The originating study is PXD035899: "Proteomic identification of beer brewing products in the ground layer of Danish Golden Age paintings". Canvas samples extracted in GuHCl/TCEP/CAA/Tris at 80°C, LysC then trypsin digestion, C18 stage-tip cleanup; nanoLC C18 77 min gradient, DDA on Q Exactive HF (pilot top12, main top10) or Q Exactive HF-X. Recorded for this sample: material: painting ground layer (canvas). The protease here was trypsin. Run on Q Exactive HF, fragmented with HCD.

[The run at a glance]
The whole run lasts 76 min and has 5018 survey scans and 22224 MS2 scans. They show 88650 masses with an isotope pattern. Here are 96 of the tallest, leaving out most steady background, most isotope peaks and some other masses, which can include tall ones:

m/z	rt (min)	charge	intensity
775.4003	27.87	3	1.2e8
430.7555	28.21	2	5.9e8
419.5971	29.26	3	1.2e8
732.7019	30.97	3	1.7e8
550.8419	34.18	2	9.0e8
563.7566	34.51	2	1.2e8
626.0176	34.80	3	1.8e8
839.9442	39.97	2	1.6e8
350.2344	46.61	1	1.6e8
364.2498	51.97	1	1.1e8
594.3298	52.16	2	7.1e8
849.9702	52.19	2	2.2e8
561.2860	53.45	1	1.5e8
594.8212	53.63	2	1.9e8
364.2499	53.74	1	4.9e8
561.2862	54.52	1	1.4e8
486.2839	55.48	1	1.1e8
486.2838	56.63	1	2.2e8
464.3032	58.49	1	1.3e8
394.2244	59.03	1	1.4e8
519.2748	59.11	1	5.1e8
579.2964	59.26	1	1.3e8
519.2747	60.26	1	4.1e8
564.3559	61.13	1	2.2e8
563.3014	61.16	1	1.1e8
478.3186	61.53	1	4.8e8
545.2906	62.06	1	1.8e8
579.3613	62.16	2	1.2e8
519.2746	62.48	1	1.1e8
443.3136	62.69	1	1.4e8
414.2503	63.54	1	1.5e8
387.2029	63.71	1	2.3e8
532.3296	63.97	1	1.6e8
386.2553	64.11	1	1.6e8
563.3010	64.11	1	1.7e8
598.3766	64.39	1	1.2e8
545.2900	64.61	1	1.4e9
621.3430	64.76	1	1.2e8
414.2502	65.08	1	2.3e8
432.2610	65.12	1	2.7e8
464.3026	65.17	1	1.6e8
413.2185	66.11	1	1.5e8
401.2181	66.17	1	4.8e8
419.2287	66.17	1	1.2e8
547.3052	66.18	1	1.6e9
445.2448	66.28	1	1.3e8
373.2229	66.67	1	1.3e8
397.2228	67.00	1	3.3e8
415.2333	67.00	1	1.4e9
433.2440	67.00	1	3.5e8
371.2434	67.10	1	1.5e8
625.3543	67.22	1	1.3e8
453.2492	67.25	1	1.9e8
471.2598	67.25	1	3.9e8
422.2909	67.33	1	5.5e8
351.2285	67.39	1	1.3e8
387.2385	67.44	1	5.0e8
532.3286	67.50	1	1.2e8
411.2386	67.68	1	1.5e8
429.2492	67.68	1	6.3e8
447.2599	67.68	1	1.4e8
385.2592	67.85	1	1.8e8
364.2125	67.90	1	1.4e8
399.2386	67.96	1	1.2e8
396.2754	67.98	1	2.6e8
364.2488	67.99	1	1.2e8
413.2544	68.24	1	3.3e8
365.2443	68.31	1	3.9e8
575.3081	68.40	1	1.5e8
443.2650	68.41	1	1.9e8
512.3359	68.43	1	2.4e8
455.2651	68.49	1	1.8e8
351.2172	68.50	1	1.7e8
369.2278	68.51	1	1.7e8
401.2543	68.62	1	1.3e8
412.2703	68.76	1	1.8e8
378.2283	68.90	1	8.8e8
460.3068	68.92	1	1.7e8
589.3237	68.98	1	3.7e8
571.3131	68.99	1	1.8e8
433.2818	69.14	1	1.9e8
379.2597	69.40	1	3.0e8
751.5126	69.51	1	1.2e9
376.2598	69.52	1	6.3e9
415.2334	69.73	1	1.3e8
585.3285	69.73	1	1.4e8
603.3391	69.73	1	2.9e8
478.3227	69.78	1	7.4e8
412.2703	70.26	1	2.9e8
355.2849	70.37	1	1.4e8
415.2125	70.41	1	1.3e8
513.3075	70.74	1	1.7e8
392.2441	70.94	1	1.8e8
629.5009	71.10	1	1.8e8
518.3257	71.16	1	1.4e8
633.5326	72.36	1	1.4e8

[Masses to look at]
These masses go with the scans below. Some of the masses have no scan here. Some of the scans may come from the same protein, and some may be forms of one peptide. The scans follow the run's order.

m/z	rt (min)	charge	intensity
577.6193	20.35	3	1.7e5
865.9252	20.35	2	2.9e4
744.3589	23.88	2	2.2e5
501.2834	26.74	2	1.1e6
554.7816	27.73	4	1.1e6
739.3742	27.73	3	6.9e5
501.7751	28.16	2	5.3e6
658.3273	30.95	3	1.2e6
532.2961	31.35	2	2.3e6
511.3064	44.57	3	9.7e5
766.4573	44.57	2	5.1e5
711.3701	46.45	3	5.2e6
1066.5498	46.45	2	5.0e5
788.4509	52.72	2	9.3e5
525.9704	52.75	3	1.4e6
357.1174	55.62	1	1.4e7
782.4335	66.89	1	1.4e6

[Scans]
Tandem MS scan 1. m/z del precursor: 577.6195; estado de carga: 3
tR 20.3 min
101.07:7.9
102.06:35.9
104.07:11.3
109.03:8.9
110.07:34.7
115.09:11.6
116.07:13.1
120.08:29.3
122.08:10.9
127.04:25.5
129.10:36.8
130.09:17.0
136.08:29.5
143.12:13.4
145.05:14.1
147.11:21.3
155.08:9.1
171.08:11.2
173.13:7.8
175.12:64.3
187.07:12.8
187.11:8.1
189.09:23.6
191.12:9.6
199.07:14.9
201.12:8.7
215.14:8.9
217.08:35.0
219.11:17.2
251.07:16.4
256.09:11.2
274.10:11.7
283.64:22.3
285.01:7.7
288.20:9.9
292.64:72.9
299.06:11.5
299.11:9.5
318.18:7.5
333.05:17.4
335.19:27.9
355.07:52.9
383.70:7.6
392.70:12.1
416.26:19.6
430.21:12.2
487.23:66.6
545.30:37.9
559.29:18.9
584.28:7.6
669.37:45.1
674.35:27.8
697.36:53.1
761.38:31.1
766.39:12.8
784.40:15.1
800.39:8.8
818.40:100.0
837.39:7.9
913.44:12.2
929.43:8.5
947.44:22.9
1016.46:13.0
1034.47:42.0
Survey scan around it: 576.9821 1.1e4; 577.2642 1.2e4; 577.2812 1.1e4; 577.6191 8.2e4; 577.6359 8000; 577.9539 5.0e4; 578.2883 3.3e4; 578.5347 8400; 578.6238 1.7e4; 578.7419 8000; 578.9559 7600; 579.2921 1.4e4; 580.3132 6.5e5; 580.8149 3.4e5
What each peak is:
m/z 101.07: immonium Q
m/z 102.06: immonium E
m/z 155.08: internal-GP
m/z 173.13: internal-IS-CO
m/z 175.12: y1
m/z 187.07: internal-GE
m/z 189.09: internal-SE-CO
m/z 199.07: internal-SE-H2O
m/z 201.12: internal-IS
m/z 217.08: internal-SE
m/z 256.09: internal-SEG-H2O
m/z 274.10: internal-SEG
m/z 283.64: b6-H2O 2+
m/z 288.20: y2
m/z 292.64: b6 2+
m/z 383.70: b8-H2O 2+
m/z 392.70: b8 2+
m/z 416.26: y3
m/z 430.21: b4
m/z 487.23: b5
m/z 545.30: y4
m/z 584.28: b6
m/z 669.37: a7
m/z 674.35: y5
m/z 697.36: b7
m/z 761.38: y6
m/z 766.39: b8-H2O
m/z 784.40: b8
m/z 800.39: y7-H2O
m/z 818.40: y7
m/z 913.44: b9
m/z 929.43: y8-H2O
m/z 947.44: y8
m/z 1016.46: y9-H2O
m/z 1034.47: y9
Possible sequences:
1) SRGEGPISEGSEEQIR (confidence 99%)

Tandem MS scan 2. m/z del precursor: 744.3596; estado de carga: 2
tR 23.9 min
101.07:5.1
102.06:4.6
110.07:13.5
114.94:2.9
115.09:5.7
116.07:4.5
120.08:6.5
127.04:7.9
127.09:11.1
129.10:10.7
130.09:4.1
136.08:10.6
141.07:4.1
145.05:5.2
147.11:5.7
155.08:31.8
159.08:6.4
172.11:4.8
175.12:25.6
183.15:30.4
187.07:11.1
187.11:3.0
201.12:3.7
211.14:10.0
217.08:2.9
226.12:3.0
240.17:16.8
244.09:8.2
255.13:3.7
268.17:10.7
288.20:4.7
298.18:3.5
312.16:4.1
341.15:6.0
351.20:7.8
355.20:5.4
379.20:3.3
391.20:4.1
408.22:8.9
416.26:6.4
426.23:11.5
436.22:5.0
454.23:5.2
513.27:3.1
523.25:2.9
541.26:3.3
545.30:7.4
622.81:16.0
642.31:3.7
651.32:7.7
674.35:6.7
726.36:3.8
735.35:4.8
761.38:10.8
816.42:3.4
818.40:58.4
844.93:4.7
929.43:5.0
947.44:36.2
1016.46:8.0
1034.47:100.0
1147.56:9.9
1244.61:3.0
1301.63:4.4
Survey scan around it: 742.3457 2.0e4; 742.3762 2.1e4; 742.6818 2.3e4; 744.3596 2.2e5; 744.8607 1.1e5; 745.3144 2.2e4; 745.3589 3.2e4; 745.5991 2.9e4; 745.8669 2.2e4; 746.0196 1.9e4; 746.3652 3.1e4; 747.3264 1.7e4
Compared with scan 1, the neutral mass is about 243.13 Da lighter. Recurring here: that scan's y2, y3, y4, y5, y6, y7, y8 and y9. Moved by the same mass: that scan's b4 to 187.07 (b2 here), b5 to 244.09 (b3 here), b6 to 341.15 (b4 here), b7 to 454.23 (b5 here), b8 to 541.26 (b6 here).
What each peak is:
m/z 101.07: immonium Q
m/z 102.06: immonium E
m/z 127.09: internal-GP-CO
m/z 155.08: internal-GP
m/z 159.08: a2
m/z 175.12: y1
m/z 183.15: internal-PI-CO
m/z 187.07: b2
m/z 201.12: internal-IS
m/z 211.14: internal-PI
m/z 217.08: internal-SE
m/z 244.09: b3
m/z 268.17: internal-GPI
m/z 288.20: y2
m/z 298.18: internal-PIS
m/z 341.15: b4
m/z 355.20: internal-GPIS
m/z 416.26: y3
m/z 426.23: a5
m/z 436.22: b5-H2O
m/z 454.23: b5
m/z 513.27: a6
m/z 523.25: b6-H2O
m/z 541.26: b6
m/z 545.30: y4
m/z 622.81: y11 2+
m/z 642.31: y12-H2O 2+
m/z 651.32: y12 2+
m/z 674.35: y5
m/z 735.35: parent-H2O 2+
m/z 761.38: y6
m/z 818.40: y7
m/z 929.43: y8-H2O
m/z 947.44: y8
m/z 1016.46: y9-H2O
m/z 1034.47: y9
m/z 1147.56: y10
m/z 1244.61: y11
m/z 1301.63: y12
Possible sequences:
1) GEGPISEGSEEQIR (confidence 99%)

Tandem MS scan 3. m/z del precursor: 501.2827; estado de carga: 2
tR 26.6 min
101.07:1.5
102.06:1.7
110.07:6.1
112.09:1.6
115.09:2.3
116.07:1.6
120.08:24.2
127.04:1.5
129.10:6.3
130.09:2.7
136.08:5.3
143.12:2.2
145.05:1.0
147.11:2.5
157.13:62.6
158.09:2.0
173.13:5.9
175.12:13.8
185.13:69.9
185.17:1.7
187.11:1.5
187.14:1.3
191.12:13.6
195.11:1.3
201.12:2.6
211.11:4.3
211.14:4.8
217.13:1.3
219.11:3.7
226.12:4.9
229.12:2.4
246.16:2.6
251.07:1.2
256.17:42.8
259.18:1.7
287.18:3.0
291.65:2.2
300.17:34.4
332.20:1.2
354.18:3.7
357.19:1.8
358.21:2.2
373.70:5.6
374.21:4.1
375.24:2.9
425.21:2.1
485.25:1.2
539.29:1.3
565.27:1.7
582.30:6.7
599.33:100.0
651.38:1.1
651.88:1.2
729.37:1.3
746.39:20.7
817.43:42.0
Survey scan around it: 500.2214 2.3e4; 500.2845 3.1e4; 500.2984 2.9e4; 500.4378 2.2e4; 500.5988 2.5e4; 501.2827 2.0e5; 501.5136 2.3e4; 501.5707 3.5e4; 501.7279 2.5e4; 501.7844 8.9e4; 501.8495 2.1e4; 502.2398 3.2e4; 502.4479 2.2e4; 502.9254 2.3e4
What each peak is:
m/z 101.07: immonium Q
m/z 112.09: immonium R-NH3
m/z 120.08: immonium F
m/z 157.13: a2
m/z 158.09: y1-NH3
m/z 175.12: y1
m/z 185.13: b2
m/z 191.12: internal-AF-CO
m/z 219.11: internal-AF
m/z 226.12: internal-PQ
m/z 246.16: y2
m/z 256.17: b3
m/z 291.65: y5-NH3 2+
m/z 300.17: y5 2+
m/z 332.20: internal-LAF
m/z 354.18: internal-PQQ
m/z 357.19: y3-NH3
m/z 373.70: y6 2+
m/z 374.21: y3
m/z 425.21: internal-PQQA
m/z 485.25: y4-NH3
m/z 582.30: y5-NH3
m/z 599.33: y5
m/z 729.37: y6-NH3
m/z 746.39: y6
m/z 817.43: y7
Possible sequences:
1) ALAFPQQAR (confidence 98%)

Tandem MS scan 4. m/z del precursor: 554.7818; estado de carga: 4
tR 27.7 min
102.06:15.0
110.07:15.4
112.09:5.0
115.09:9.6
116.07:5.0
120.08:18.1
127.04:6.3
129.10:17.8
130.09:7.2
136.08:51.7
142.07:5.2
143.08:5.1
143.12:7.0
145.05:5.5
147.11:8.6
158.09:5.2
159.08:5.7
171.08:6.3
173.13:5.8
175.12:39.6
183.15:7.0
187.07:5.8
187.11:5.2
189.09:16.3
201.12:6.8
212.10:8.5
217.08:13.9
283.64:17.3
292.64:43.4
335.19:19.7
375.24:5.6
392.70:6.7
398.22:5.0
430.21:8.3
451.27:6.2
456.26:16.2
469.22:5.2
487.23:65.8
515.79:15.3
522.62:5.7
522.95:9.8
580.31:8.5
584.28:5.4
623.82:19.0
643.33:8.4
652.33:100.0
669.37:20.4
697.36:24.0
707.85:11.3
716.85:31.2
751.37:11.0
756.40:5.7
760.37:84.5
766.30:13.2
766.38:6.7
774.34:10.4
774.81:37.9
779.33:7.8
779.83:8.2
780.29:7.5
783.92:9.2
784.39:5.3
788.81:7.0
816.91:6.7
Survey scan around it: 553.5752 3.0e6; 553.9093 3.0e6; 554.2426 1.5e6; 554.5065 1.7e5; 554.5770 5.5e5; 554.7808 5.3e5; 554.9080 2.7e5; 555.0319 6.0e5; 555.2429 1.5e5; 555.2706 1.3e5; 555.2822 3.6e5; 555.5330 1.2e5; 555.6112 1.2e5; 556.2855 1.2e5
Against scan 1, this peptide measures about 485.26 Da heavier. The peaks in common include scan 1's b4, b5, b6, b6 2+, b7, b8, b8 2+ and y1.
What each peak is:
m/z 102.06: immonium E
m/z 112.09: immonium R-NH3
m/z 158.09: y1-NH3
m/z 159.08: internal-GE-CO
m/z 173.13: internal-IS-CO
m/z 175.12: y1
m/z 187.07: internal-GE
m/z 189.09: internal-SE-CO
m/z 201.12: internal-IS
m/z 217.08: internal-SE
m/z 283.64: b6-H2O 2+
m/z 292.64: b6 2+
m/z 375.24: y3
m/z 392.70: b8 2+
m/z 430.21: b4
m/z 451.27: y7 2+
m/z 469.22: b5-H2O
m/z 487.23: b5
m/z 515.79: y8 2+
m/z 580.31: y9 2+
m/z 584.28: b6
m/z 623.82: y10 2+
m/z 643.33: y11-H2O 2+
m/z 652.33: y11 2+
m/z 669.37: a7
m/z 697.36: b7
m/z 707.85: y12-H2O 2+
m/z 716.85: y12 2+
m/z 751.37: y13-H2O 2+
m/z 756.40: a8
m/z 760.37: y13 2+
m/z 766.38: b8-H2O
m/z 784.39: b8
m/z 816.91: y14 2+
Possible sequences:
1) SRGEGPISEGSEEQIRELSR (confidence 99%)

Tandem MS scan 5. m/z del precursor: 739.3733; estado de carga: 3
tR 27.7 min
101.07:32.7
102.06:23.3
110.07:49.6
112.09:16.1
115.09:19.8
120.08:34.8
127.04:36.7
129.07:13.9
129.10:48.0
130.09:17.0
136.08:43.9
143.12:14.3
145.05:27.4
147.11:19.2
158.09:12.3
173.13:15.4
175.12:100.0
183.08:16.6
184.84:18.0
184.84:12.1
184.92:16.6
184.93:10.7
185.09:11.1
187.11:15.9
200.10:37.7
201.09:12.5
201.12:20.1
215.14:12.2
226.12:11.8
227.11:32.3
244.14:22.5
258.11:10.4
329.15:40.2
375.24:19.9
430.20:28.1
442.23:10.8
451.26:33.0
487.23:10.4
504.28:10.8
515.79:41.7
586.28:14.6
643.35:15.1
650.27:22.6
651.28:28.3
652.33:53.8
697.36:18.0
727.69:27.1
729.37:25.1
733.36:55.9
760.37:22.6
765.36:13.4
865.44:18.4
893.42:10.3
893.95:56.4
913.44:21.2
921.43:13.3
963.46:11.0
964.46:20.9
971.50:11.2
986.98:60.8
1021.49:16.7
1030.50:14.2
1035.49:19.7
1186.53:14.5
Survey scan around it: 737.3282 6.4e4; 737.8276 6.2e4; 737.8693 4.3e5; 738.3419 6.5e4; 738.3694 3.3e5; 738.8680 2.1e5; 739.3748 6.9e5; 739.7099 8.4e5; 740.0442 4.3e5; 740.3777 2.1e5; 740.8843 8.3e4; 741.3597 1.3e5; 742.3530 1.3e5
Same neutral mass as scan 4, in a different charge state and at about the same time. The peaks in common include scan 4's b5, b7, y1, y3, y7 2+, y8 2+, y11 2+ and y13 2+.
What each peak is:
m/z 101.07: immonium Q
m/z 102.06: immonium E
m/z 112.09: immonium R-NH3
m/z 158.09: y1-NH3
m/z 173.13: internal-IS-CO
m/z 175.12: y1
m/z 201.12: internal-IS
m/z 227.11: b2-NH3
m/z 244.14: b2
m/z 258.11: internal-EQ
m/z 375.24: y3
m/z 430.20: b4
m/z 451.26: y7 2+
m/z 487.23: b5
m/z 504.28: y4
m/z 515.79: y8 2+
m/z 643.35: y5-NH3
m/z 652.33: y11 2+
m/z 697.36: b7
m/z 733.36: parent-H2O 3+
m/z 760.37: y13 2+
m/z 865.44: y15 2+
m/z 893.95: y16 2+
m/z 913.44: b9
m/z 921.43: b17 2+
m/z 986.98: y18 2+
m/z 1021.49: b19 2+
m/z 1186.53: b12
Possible sequences:
1) SRGEGPISEGSEEQIRELSR (confidence 99%)

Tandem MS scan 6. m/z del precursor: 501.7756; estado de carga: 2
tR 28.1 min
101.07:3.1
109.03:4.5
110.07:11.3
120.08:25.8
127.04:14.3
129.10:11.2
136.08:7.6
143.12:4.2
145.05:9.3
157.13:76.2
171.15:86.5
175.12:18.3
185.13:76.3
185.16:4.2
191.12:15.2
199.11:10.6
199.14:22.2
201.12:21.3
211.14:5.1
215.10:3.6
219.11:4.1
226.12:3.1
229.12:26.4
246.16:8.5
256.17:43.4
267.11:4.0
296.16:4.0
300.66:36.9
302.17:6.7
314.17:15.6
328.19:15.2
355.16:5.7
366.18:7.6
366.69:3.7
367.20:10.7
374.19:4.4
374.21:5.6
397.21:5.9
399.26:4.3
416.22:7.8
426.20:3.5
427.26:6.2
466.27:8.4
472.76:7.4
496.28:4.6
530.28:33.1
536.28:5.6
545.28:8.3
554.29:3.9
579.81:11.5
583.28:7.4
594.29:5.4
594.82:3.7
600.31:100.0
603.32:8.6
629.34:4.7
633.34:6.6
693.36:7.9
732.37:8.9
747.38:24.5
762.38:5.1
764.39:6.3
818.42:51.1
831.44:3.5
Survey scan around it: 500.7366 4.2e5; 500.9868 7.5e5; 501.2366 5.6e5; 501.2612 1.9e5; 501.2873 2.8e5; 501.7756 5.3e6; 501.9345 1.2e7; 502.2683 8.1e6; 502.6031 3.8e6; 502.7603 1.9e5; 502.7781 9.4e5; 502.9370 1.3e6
Against scan 3, this peptide measures about 0.99 Da heavier. Recurring here: scan 3's b2, b3, y1, y2 and y3. Moved by the same mass, divided by the ion's charge: that scan's y5 to 600.31, y5 2+ to 300.66, y6 to 747.38, y6 2+ to 374.19, y7 to 818.42.
What each peak is:
m/z 101.07: immonium Q
m/z 120.08: immonium F
m/z 157.13: a2
m/z 175.12: y1
m/z 185.13: b2
m/z 191.12: internal-AF-CO
m/z 219.11: internal-AF
m/z 246.16: y2
m/z 256.17: b3
m/z 300.66: y5 2+
m/z 355.16: internal-PQ[+0.9840]Q
m/z 374.19: y6 2+
m/z 374.21: y3
m/z 426.20: internal-PQ[+0.9840]QA
m/z 583.28: y5-NH3
m/z 600.31: y5
m/z 747.38: y6
m/z 818.42: y7
Possible sequences:
1) ALAFPQ[+0.9840]QAR (confidence 90%)
2) ALAFPQQ[+0.9840]AR (confidence 5%)
The doubt is over which residue is modified.

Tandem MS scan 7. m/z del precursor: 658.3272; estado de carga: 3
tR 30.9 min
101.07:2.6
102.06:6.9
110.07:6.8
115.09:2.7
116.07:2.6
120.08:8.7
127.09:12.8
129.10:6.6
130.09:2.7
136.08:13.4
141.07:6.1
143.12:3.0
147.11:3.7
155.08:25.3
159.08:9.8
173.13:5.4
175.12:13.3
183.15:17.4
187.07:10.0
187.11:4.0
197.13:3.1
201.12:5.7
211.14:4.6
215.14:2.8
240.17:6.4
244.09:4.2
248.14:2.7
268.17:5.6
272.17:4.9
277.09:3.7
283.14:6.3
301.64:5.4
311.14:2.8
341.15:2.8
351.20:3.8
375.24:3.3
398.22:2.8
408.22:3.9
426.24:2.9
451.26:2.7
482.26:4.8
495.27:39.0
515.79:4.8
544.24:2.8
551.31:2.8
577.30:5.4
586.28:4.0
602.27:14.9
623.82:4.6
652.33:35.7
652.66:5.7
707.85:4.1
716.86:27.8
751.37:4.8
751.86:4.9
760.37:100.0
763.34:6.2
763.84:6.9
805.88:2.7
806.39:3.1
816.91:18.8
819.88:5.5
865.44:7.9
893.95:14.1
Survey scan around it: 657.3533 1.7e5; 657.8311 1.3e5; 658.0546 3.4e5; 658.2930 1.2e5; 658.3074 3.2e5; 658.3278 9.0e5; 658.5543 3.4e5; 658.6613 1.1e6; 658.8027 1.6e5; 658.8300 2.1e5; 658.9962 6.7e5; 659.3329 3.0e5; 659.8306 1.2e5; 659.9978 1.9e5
Relative to scan 5, this peptide measures about 243.14 Da lighter. The peaks in common include scan 5's y1, y3, y7 2+, y8 2+, y11 2+, y13 2+, y15 2+ and y16 2+. Moved by the same mass: that scan's b4 to 187.07 (b2 here), b5 to 244.09 (b3 here).
What each peak is:
m/z 101.07: immonium Q
m/z 102.06: immonium E
m/z 127.09: internal-GP-CO
m/z 155.08: internal-GP
m/z 159.08: a2
m/z 173.13: internal-IS-CO
m/z 175.12: y1
m/z 183.15: internal-PI-CO
m/z 187.07: b2
m/z 201.12: internal-IS
m/z 211.14: internal-PI
m/z 244.09: b3
m/z 268.17: internal-GPI
m/z 341.15: b4
m/z 375.24: y3
m/z 451.26: y7 2+
m/z 515.79: y8 2+
m/z 577.30: y15 3+
m/z 623.82: y10 2+
m/z 652.33: y11 2+
m/z 652.66: parent-NH3 3+
m/z 707.85: y12-H2O 2+
m/z 716.86: y12 2+
m/z 751.37: y13-H2O 2+
m/z 751.86: y13-NH3 2+
m/z 760.37: y13 2+
m/z 816.91: y14 2+
m/z 865.44: y15 2+
m/z 893.95: y16 2+
Possible sequences:
1) GEGPISEGSEEQIRELSR (confidence 99%)

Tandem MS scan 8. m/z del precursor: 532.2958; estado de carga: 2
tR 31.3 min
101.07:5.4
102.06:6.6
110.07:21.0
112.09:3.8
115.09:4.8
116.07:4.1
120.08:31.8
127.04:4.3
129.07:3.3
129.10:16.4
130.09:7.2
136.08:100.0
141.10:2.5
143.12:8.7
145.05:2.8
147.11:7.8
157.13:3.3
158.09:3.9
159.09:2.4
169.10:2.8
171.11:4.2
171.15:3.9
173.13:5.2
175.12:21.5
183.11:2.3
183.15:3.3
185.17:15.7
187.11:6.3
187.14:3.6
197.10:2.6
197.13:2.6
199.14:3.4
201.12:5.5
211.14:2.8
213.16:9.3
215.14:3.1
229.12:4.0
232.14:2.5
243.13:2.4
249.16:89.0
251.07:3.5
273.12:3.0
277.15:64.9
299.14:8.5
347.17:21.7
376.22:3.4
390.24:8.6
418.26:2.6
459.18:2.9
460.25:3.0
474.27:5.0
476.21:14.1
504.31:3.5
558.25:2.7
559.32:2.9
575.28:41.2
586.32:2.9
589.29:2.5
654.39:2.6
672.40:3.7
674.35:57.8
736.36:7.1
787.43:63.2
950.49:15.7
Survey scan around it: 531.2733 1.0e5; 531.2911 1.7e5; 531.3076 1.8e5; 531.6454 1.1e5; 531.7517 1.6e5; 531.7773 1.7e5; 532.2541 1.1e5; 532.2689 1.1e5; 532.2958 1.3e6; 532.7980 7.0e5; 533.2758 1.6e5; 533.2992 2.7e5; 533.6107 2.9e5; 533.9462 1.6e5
What each peak is:
m/z 102.06: immonium E
m/z 112.09: immonium R-NH3
m/z 136.08: immonium Y
m/z 171.15: internal-VV-CO
m/z 185.17: internal-IV-CO
m/z 199.14: internal-VV
m/z 201.12: internal-VE-CO
m/z 213.16: internal-IV
m/z 229.12: internal-VE
m/z 249.16: a2
m/z 273.12: y2-NH3
m/z 277.15: b2
m/z 347.17: y3
m/z 376.22: internal-YIV
m/z 390.24: b3
m/z 459.18: y4-NH3
m/z 476.21: y4
m/z 558.25: y5-NH3
m/z 575.28: y5
m/z 674.35: y6
m/z 787.43: y7
m/z 950.49: y8
Possible sequences:
1) IYIVVEGRD (confidence 99%)

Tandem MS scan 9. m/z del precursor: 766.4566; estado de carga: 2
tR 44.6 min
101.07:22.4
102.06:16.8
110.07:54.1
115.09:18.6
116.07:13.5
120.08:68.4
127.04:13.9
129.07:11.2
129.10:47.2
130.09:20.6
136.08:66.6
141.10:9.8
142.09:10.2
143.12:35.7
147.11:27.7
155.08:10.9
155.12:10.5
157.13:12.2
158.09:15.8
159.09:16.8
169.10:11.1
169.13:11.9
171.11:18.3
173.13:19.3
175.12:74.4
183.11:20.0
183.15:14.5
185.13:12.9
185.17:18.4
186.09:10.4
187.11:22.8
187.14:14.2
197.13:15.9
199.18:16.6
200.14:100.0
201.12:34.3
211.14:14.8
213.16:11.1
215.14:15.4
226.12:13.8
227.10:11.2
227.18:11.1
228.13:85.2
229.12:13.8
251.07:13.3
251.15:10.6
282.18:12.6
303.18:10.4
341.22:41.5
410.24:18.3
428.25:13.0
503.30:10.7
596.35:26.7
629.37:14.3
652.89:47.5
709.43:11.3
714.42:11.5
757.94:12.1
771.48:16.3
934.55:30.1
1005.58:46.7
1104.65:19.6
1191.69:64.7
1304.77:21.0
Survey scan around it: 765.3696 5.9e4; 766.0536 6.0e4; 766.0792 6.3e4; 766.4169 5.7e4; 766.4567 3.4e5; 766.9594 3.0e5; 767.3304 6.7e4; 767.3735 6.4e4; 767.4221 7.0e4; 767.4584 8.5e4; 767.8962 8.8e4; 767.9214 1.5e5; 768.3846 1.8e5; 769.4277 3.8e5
What each peak is:
m/z 101.07: internal-GA-CO
m/z 129.07: internal-GA
m/z 136.08: immonium Y
m/z 143.12: internal-VA-CO
m/z 158.09: y1-NH3
m/z 169.10: internal-SV-H2O
m/z 171.11: internal-VA
m/z 173.13: internal-LS-CO
m/z 175.12: y1
m/z 183.11: internal-LS-H2O
m/z 185.17: internal-VI-CO
m/z 187.11: internal-SV
m/z 199.18: internal-LL-CO
m/z 200.14: a2
m/z 201.12: internal-LS
m/z 213.16: internal-VI
m/z 227.18: internal-LL
m/z 228.13: b2
m/z 303.18: y3
m/z 341.22: b3
m/z 410.24: b4-H2O
m/z 428.25: b4
m/z 503.30: y9 2+
m/z 596.35: y11 2+
m/z 629.37: y6
m/z 652.89: y12 2+
m/z 709.43: y13 2+
m/z 757.94: parent-NH3 2+
m/z 771.48: y7
m/z 934.55: y8
m/z 1005.58: y9
m/z 1104.65: y10
m/z 1191.69: y11
m/z 1304.77: y12
Possible sequences:
1) NLLSVAYK[+14.0157]NVIGAR (confidence 90%)

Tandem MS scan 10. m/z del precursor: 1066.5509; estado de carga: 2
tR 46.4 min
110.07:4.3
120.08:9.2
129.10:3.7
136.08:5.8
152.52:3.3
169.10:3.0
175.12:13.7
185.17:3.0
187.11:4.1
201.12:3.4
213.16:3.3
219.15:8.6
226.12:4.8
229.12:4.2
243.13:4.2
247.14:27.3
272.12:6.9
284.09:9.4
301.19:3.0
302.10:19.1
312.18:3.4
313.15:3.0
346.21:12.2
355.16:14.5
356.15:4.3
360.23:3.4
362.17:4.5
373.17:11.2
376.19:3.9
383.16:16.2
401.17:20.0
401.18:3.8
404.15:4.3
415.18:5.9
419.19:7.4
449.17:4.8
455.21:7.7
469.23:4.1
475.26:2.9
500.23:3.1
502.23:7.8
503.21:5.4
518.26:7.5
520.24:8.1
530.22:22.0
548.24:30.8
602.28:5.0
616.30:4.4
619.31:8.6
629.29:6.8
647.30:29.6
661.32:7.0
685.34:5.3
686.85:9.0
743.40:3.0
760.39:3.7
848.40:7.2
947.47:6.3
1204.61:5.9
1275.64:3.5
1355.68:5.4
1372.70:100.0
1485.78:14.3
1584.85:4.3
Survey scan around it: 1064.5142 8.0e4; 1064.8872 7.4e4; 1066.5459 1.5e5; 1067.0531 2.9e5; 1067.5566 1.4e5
What each peak is:
m/z 110.07: immonium H
m/z 120.08: immonium F
m/z 136.08: immonium Y
m/z 169.10: internal-PA
m/z 175.12: y1
m/z 185.17: internal-VI-CO
m/z 201.12: internal-SI
m/z 213.16: internal-VI
m/z 219.15: internal-VF-CO
m/z 226.12: internal-PAG
m/z 247.14: internal-VF
m/z 272.12: internal-GDV
m/z 284.09: b3-H2O
m/z 302.10: b3
m/z 312.18: y2
m/z 313.15: internal-PAGS
m/z 346.21: internal-VFV
m/z 360.23: internal-FVI
m/z 362.17: internal-DVF
m/z 373.17: a4
m/z 383.16: b4-H2O
m/z 401.17: b4
m/z 419.19: internal-GDVF
m/z 520.24: a5
m/z 530.22: b5-H2O
m/z 548.24: b5
m/z 619.31: a6
m/z 629.29: b6-H2O
m/z 647.30: b6
m/z 685.34: y6
m/z 686.85: y13 2+
m/z 743.40: y14 2+
m/z 760.39: b7
m/z 848.40: y7
m/z 947.47: y8
m/z 1204.61: y11
m/z 1275.64: y12
m/z 1355.68: y13-NH3
m/z 1372.70: y13
m/z 1485.78: y14
m/z 1584.85: y15
Possible sequences:
1) EGDVFVIPAGSIVYSANTHR (confidence 99%)

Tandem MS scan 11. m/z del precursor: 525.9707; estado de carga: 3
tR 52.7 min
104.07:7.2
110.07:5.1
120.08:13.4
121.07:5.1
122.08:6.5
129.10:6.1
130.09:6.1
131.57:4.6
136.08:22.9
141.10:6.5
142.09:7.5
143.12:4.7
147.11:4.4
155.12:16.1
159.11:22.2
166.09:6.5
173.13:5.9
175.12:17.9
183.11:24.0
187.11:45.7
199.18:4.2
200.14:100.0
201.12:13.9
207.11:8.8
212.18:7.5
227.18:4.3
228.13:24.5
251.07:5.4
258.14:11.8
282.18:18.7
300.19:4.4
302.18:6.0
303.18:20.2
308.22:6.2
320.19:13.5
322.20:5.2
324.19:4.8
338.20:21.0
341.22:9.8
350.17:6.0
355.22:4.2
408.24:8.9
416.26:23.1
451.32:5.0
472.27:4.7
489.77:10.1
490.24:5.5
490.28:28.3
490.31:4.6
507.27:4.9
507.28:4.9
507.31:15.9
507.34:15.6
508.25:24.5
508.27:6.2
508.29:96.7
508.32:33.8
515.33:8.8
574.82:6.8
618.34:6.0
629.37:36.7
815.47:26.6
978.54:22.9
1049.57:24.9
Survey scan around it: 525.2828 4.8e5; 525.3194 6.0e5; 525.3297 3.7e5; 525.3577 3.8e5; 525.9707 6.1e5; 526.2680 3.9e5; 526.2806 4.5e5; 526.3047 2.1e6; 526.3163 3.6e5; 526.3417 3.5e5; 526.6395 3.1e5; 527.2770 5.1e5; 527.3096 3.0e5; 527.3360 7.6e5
Compared with scan 9, the neutral mass is about 43.99 Da heavier. The peaks in common include scan 9's b2, b3, y1, y3 and y6. Shifted by that mass, divided by the ion's charge: that scan's y7 to 815.47, y8 to 978.54, y9 to 1049.57, y11 2+ to 618.34.
What each peak is:
m/z 136.08: immonium Y
m/z 175.12: y1
m/z 200.14: a2
m/z 228.13: b2
m/z 258.14: internal-SVA
m/z 282.18: internal-LSV-H2O
m/z 300.19: internal-LSV
m/z 303.18: y3
m/z 324.19: b3-NH3
m/z 341.22: b3
m/z 408.24: y7 2+
m/z 416.26: y4
m/z 489.77: y8 2+
m/z 515.33: y5
m/z 574.82: y10 2+
m/z 618.34: y11 2+
m/z 629.37: y6
m/z 815.47: y7
m/z 978.54: y8
m/z 1049.57: y9
Possible sequences:
1) NLLSVAYK[+58.0055]NVIGAR (confidence 75%)

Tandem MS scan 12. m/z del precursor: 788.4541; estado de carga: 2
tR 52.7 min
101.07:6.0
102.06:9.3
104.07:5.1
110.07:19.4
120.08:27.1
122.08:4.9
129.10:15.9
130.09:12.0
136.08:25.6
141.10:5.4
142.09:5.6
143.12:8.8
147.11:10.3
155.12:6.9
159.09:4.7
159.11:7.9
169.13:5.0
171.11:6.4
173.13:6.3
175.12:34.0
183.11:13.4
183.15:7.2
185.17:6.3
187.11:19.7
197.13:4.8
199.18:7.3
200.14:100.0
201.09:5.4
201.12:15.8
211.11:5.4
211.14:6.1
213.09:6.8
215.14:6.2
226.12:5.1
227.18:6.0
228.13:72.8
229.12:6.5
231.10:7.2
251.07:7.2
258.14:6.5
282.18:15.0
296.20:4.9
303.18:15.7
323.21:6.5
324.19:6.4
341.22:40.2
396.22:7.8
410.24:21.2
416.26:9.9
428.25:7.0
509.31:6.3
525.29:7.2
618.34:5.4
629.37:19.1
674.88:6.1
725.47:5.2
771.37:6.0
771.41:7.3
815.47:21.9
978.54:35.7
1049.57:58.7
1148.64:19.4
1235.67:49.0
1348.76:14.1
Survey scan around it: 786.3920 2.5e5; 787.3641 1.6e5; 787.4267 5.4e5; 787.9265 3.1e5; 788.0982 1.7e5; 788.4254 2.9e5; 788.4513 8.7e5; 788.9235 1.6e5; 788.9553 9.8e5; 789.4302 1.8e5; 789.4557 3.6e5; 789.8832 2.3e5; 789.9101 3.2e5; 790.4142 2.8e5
Against scan 9, the neutral mass is about 44.00 Da heavier. Recurring here: that scan's b2, b3, b4, y1, y3 and y6. Shifted by that mass, divided by the ion's charge: that scan's y7 to 815.47, y8 to 978.54, y9 to 1049.57, y9 2+ to 525.29, y10 to 1148.64.
What each peak is:
m/z 136.08: immonium Y
m/z 143.12: internal-VA-CO
m/z 159.11: internal-SV-CO
m/z 171.11: internal-VA
m/z 173.13: internal-LS-CO
m/z 175.12: y1
m/z 183.11: internal-LS-H2O
m/z 187.11: internal-SV
m/z 199.18: internal-LL-CO
m/z 200.14: a2
m/z 201.12: internal-LS
m/z 211.11: b2-NH3
m/z 227.18: internal-LL
m/z 228.13: b2
m/z 258.14: internal-SVA
m/z 303.18: y3
m/z 323.21: b3-H2O
m/z 324.19: b3-NH3
m/z 341.22: b3
m/z 410.24: b4-H2O
m/z 416.26: y4
m/z 428.25: b4
m/z 509.31: b5-H2O
m/z 525.29: y9 2+
m/z 618.34: y11 2+
m/z 629.37: y6
m/z 674.88: y12 2+
m/z 815.47: y7
m/z 978.54: y8
m/z 1049.57: y9
m/z 1148.64: y10
m/z 1235.67: y11
m/z 1348.76: y12
Possible sequences:
1) NLLSVAYK[+58.0055]NVIGAR (confidence 75%)

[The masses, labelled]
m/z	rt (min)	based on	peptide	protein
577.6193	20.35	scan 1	SRGEGPISEGSEEQIR	Cupin type-1 domain-containing protein (A0A9R1KVR1)
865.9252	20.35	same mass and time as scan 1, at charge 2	SRGEGPISEGSEEQIR	Cupin type-1 domain-containing protein (A0A9R1KVR1)
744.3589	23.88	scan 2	GEGPISEGSEEQIR	Cupin type-1 domain-containing protein (A0A9R1KVR1)
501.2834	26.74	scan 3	ALAFPQQAR	Cupin type-1 domain-containing protein (A0A9R1KVR1)
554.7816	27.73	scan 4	SRGEGPISEGSEEQIRELSR	Cupin type-1 domain-containing protein (A0A9R1KVR1)
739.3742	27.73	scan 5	SRGEGPISEGSEEQIRELSR	Cupin type-1 domain-containing protein (A0A9R1KVR1)
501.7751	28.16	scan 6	ALAFPQ[+0.9840]QAR (site uncertain)	Cupin type-1 domain-containing protein (A0A9R1KVR1)
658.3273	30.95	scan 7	GEGPISEGSEEQIRELSR	Cupin type-1 domain-containing protein (A0A9R1KVR1)
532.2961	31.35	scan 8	IYIVVEGRD	Cupin type-1 domain-containing protein (A0A9R1KVR1)
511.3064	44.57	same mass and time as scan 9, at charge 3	NLLSVAYK[+14.0157]NVIGAR	BMH2 (or a close relative)
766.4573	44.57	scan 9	NLLSVAYK[+14.0157]NVIGAR	BMH2 (or a close relative)
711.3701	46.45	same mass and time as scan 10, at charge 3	EGDVFVIPAGSIVYSANTHR	Cupin type-1 domain-containing protein (A0A9R1KVR1)
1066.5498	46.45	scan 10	EGDVFVIPAGSIVYSANTHR	Cupin type-1 domain-containing protein (A0A9R1KVR1)
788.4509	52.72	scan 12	NLLSVAYK[+58.0055]NVIGAR (uncertain)	BMH2 (or a close relative), if the peptide is right
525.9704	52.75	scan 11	NLLSVAYK[+58.0055]NVIGAR (uncertain)	BMH2 (or a close relative), if the peptide is right
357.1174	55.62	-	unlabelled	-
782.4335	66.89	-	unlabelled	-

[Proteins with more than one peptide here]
- Scans 1, 2, 3, 4, 5, 6, 7, 8 and 10: 7 peptides of Cupin type-1 domain-containing protein (CFC21_073917, A0A9R1KVR1, Triticum aestivum). These scans cover residues 142-161, 225-244, 323-331 and 469-477 of its 505 residues.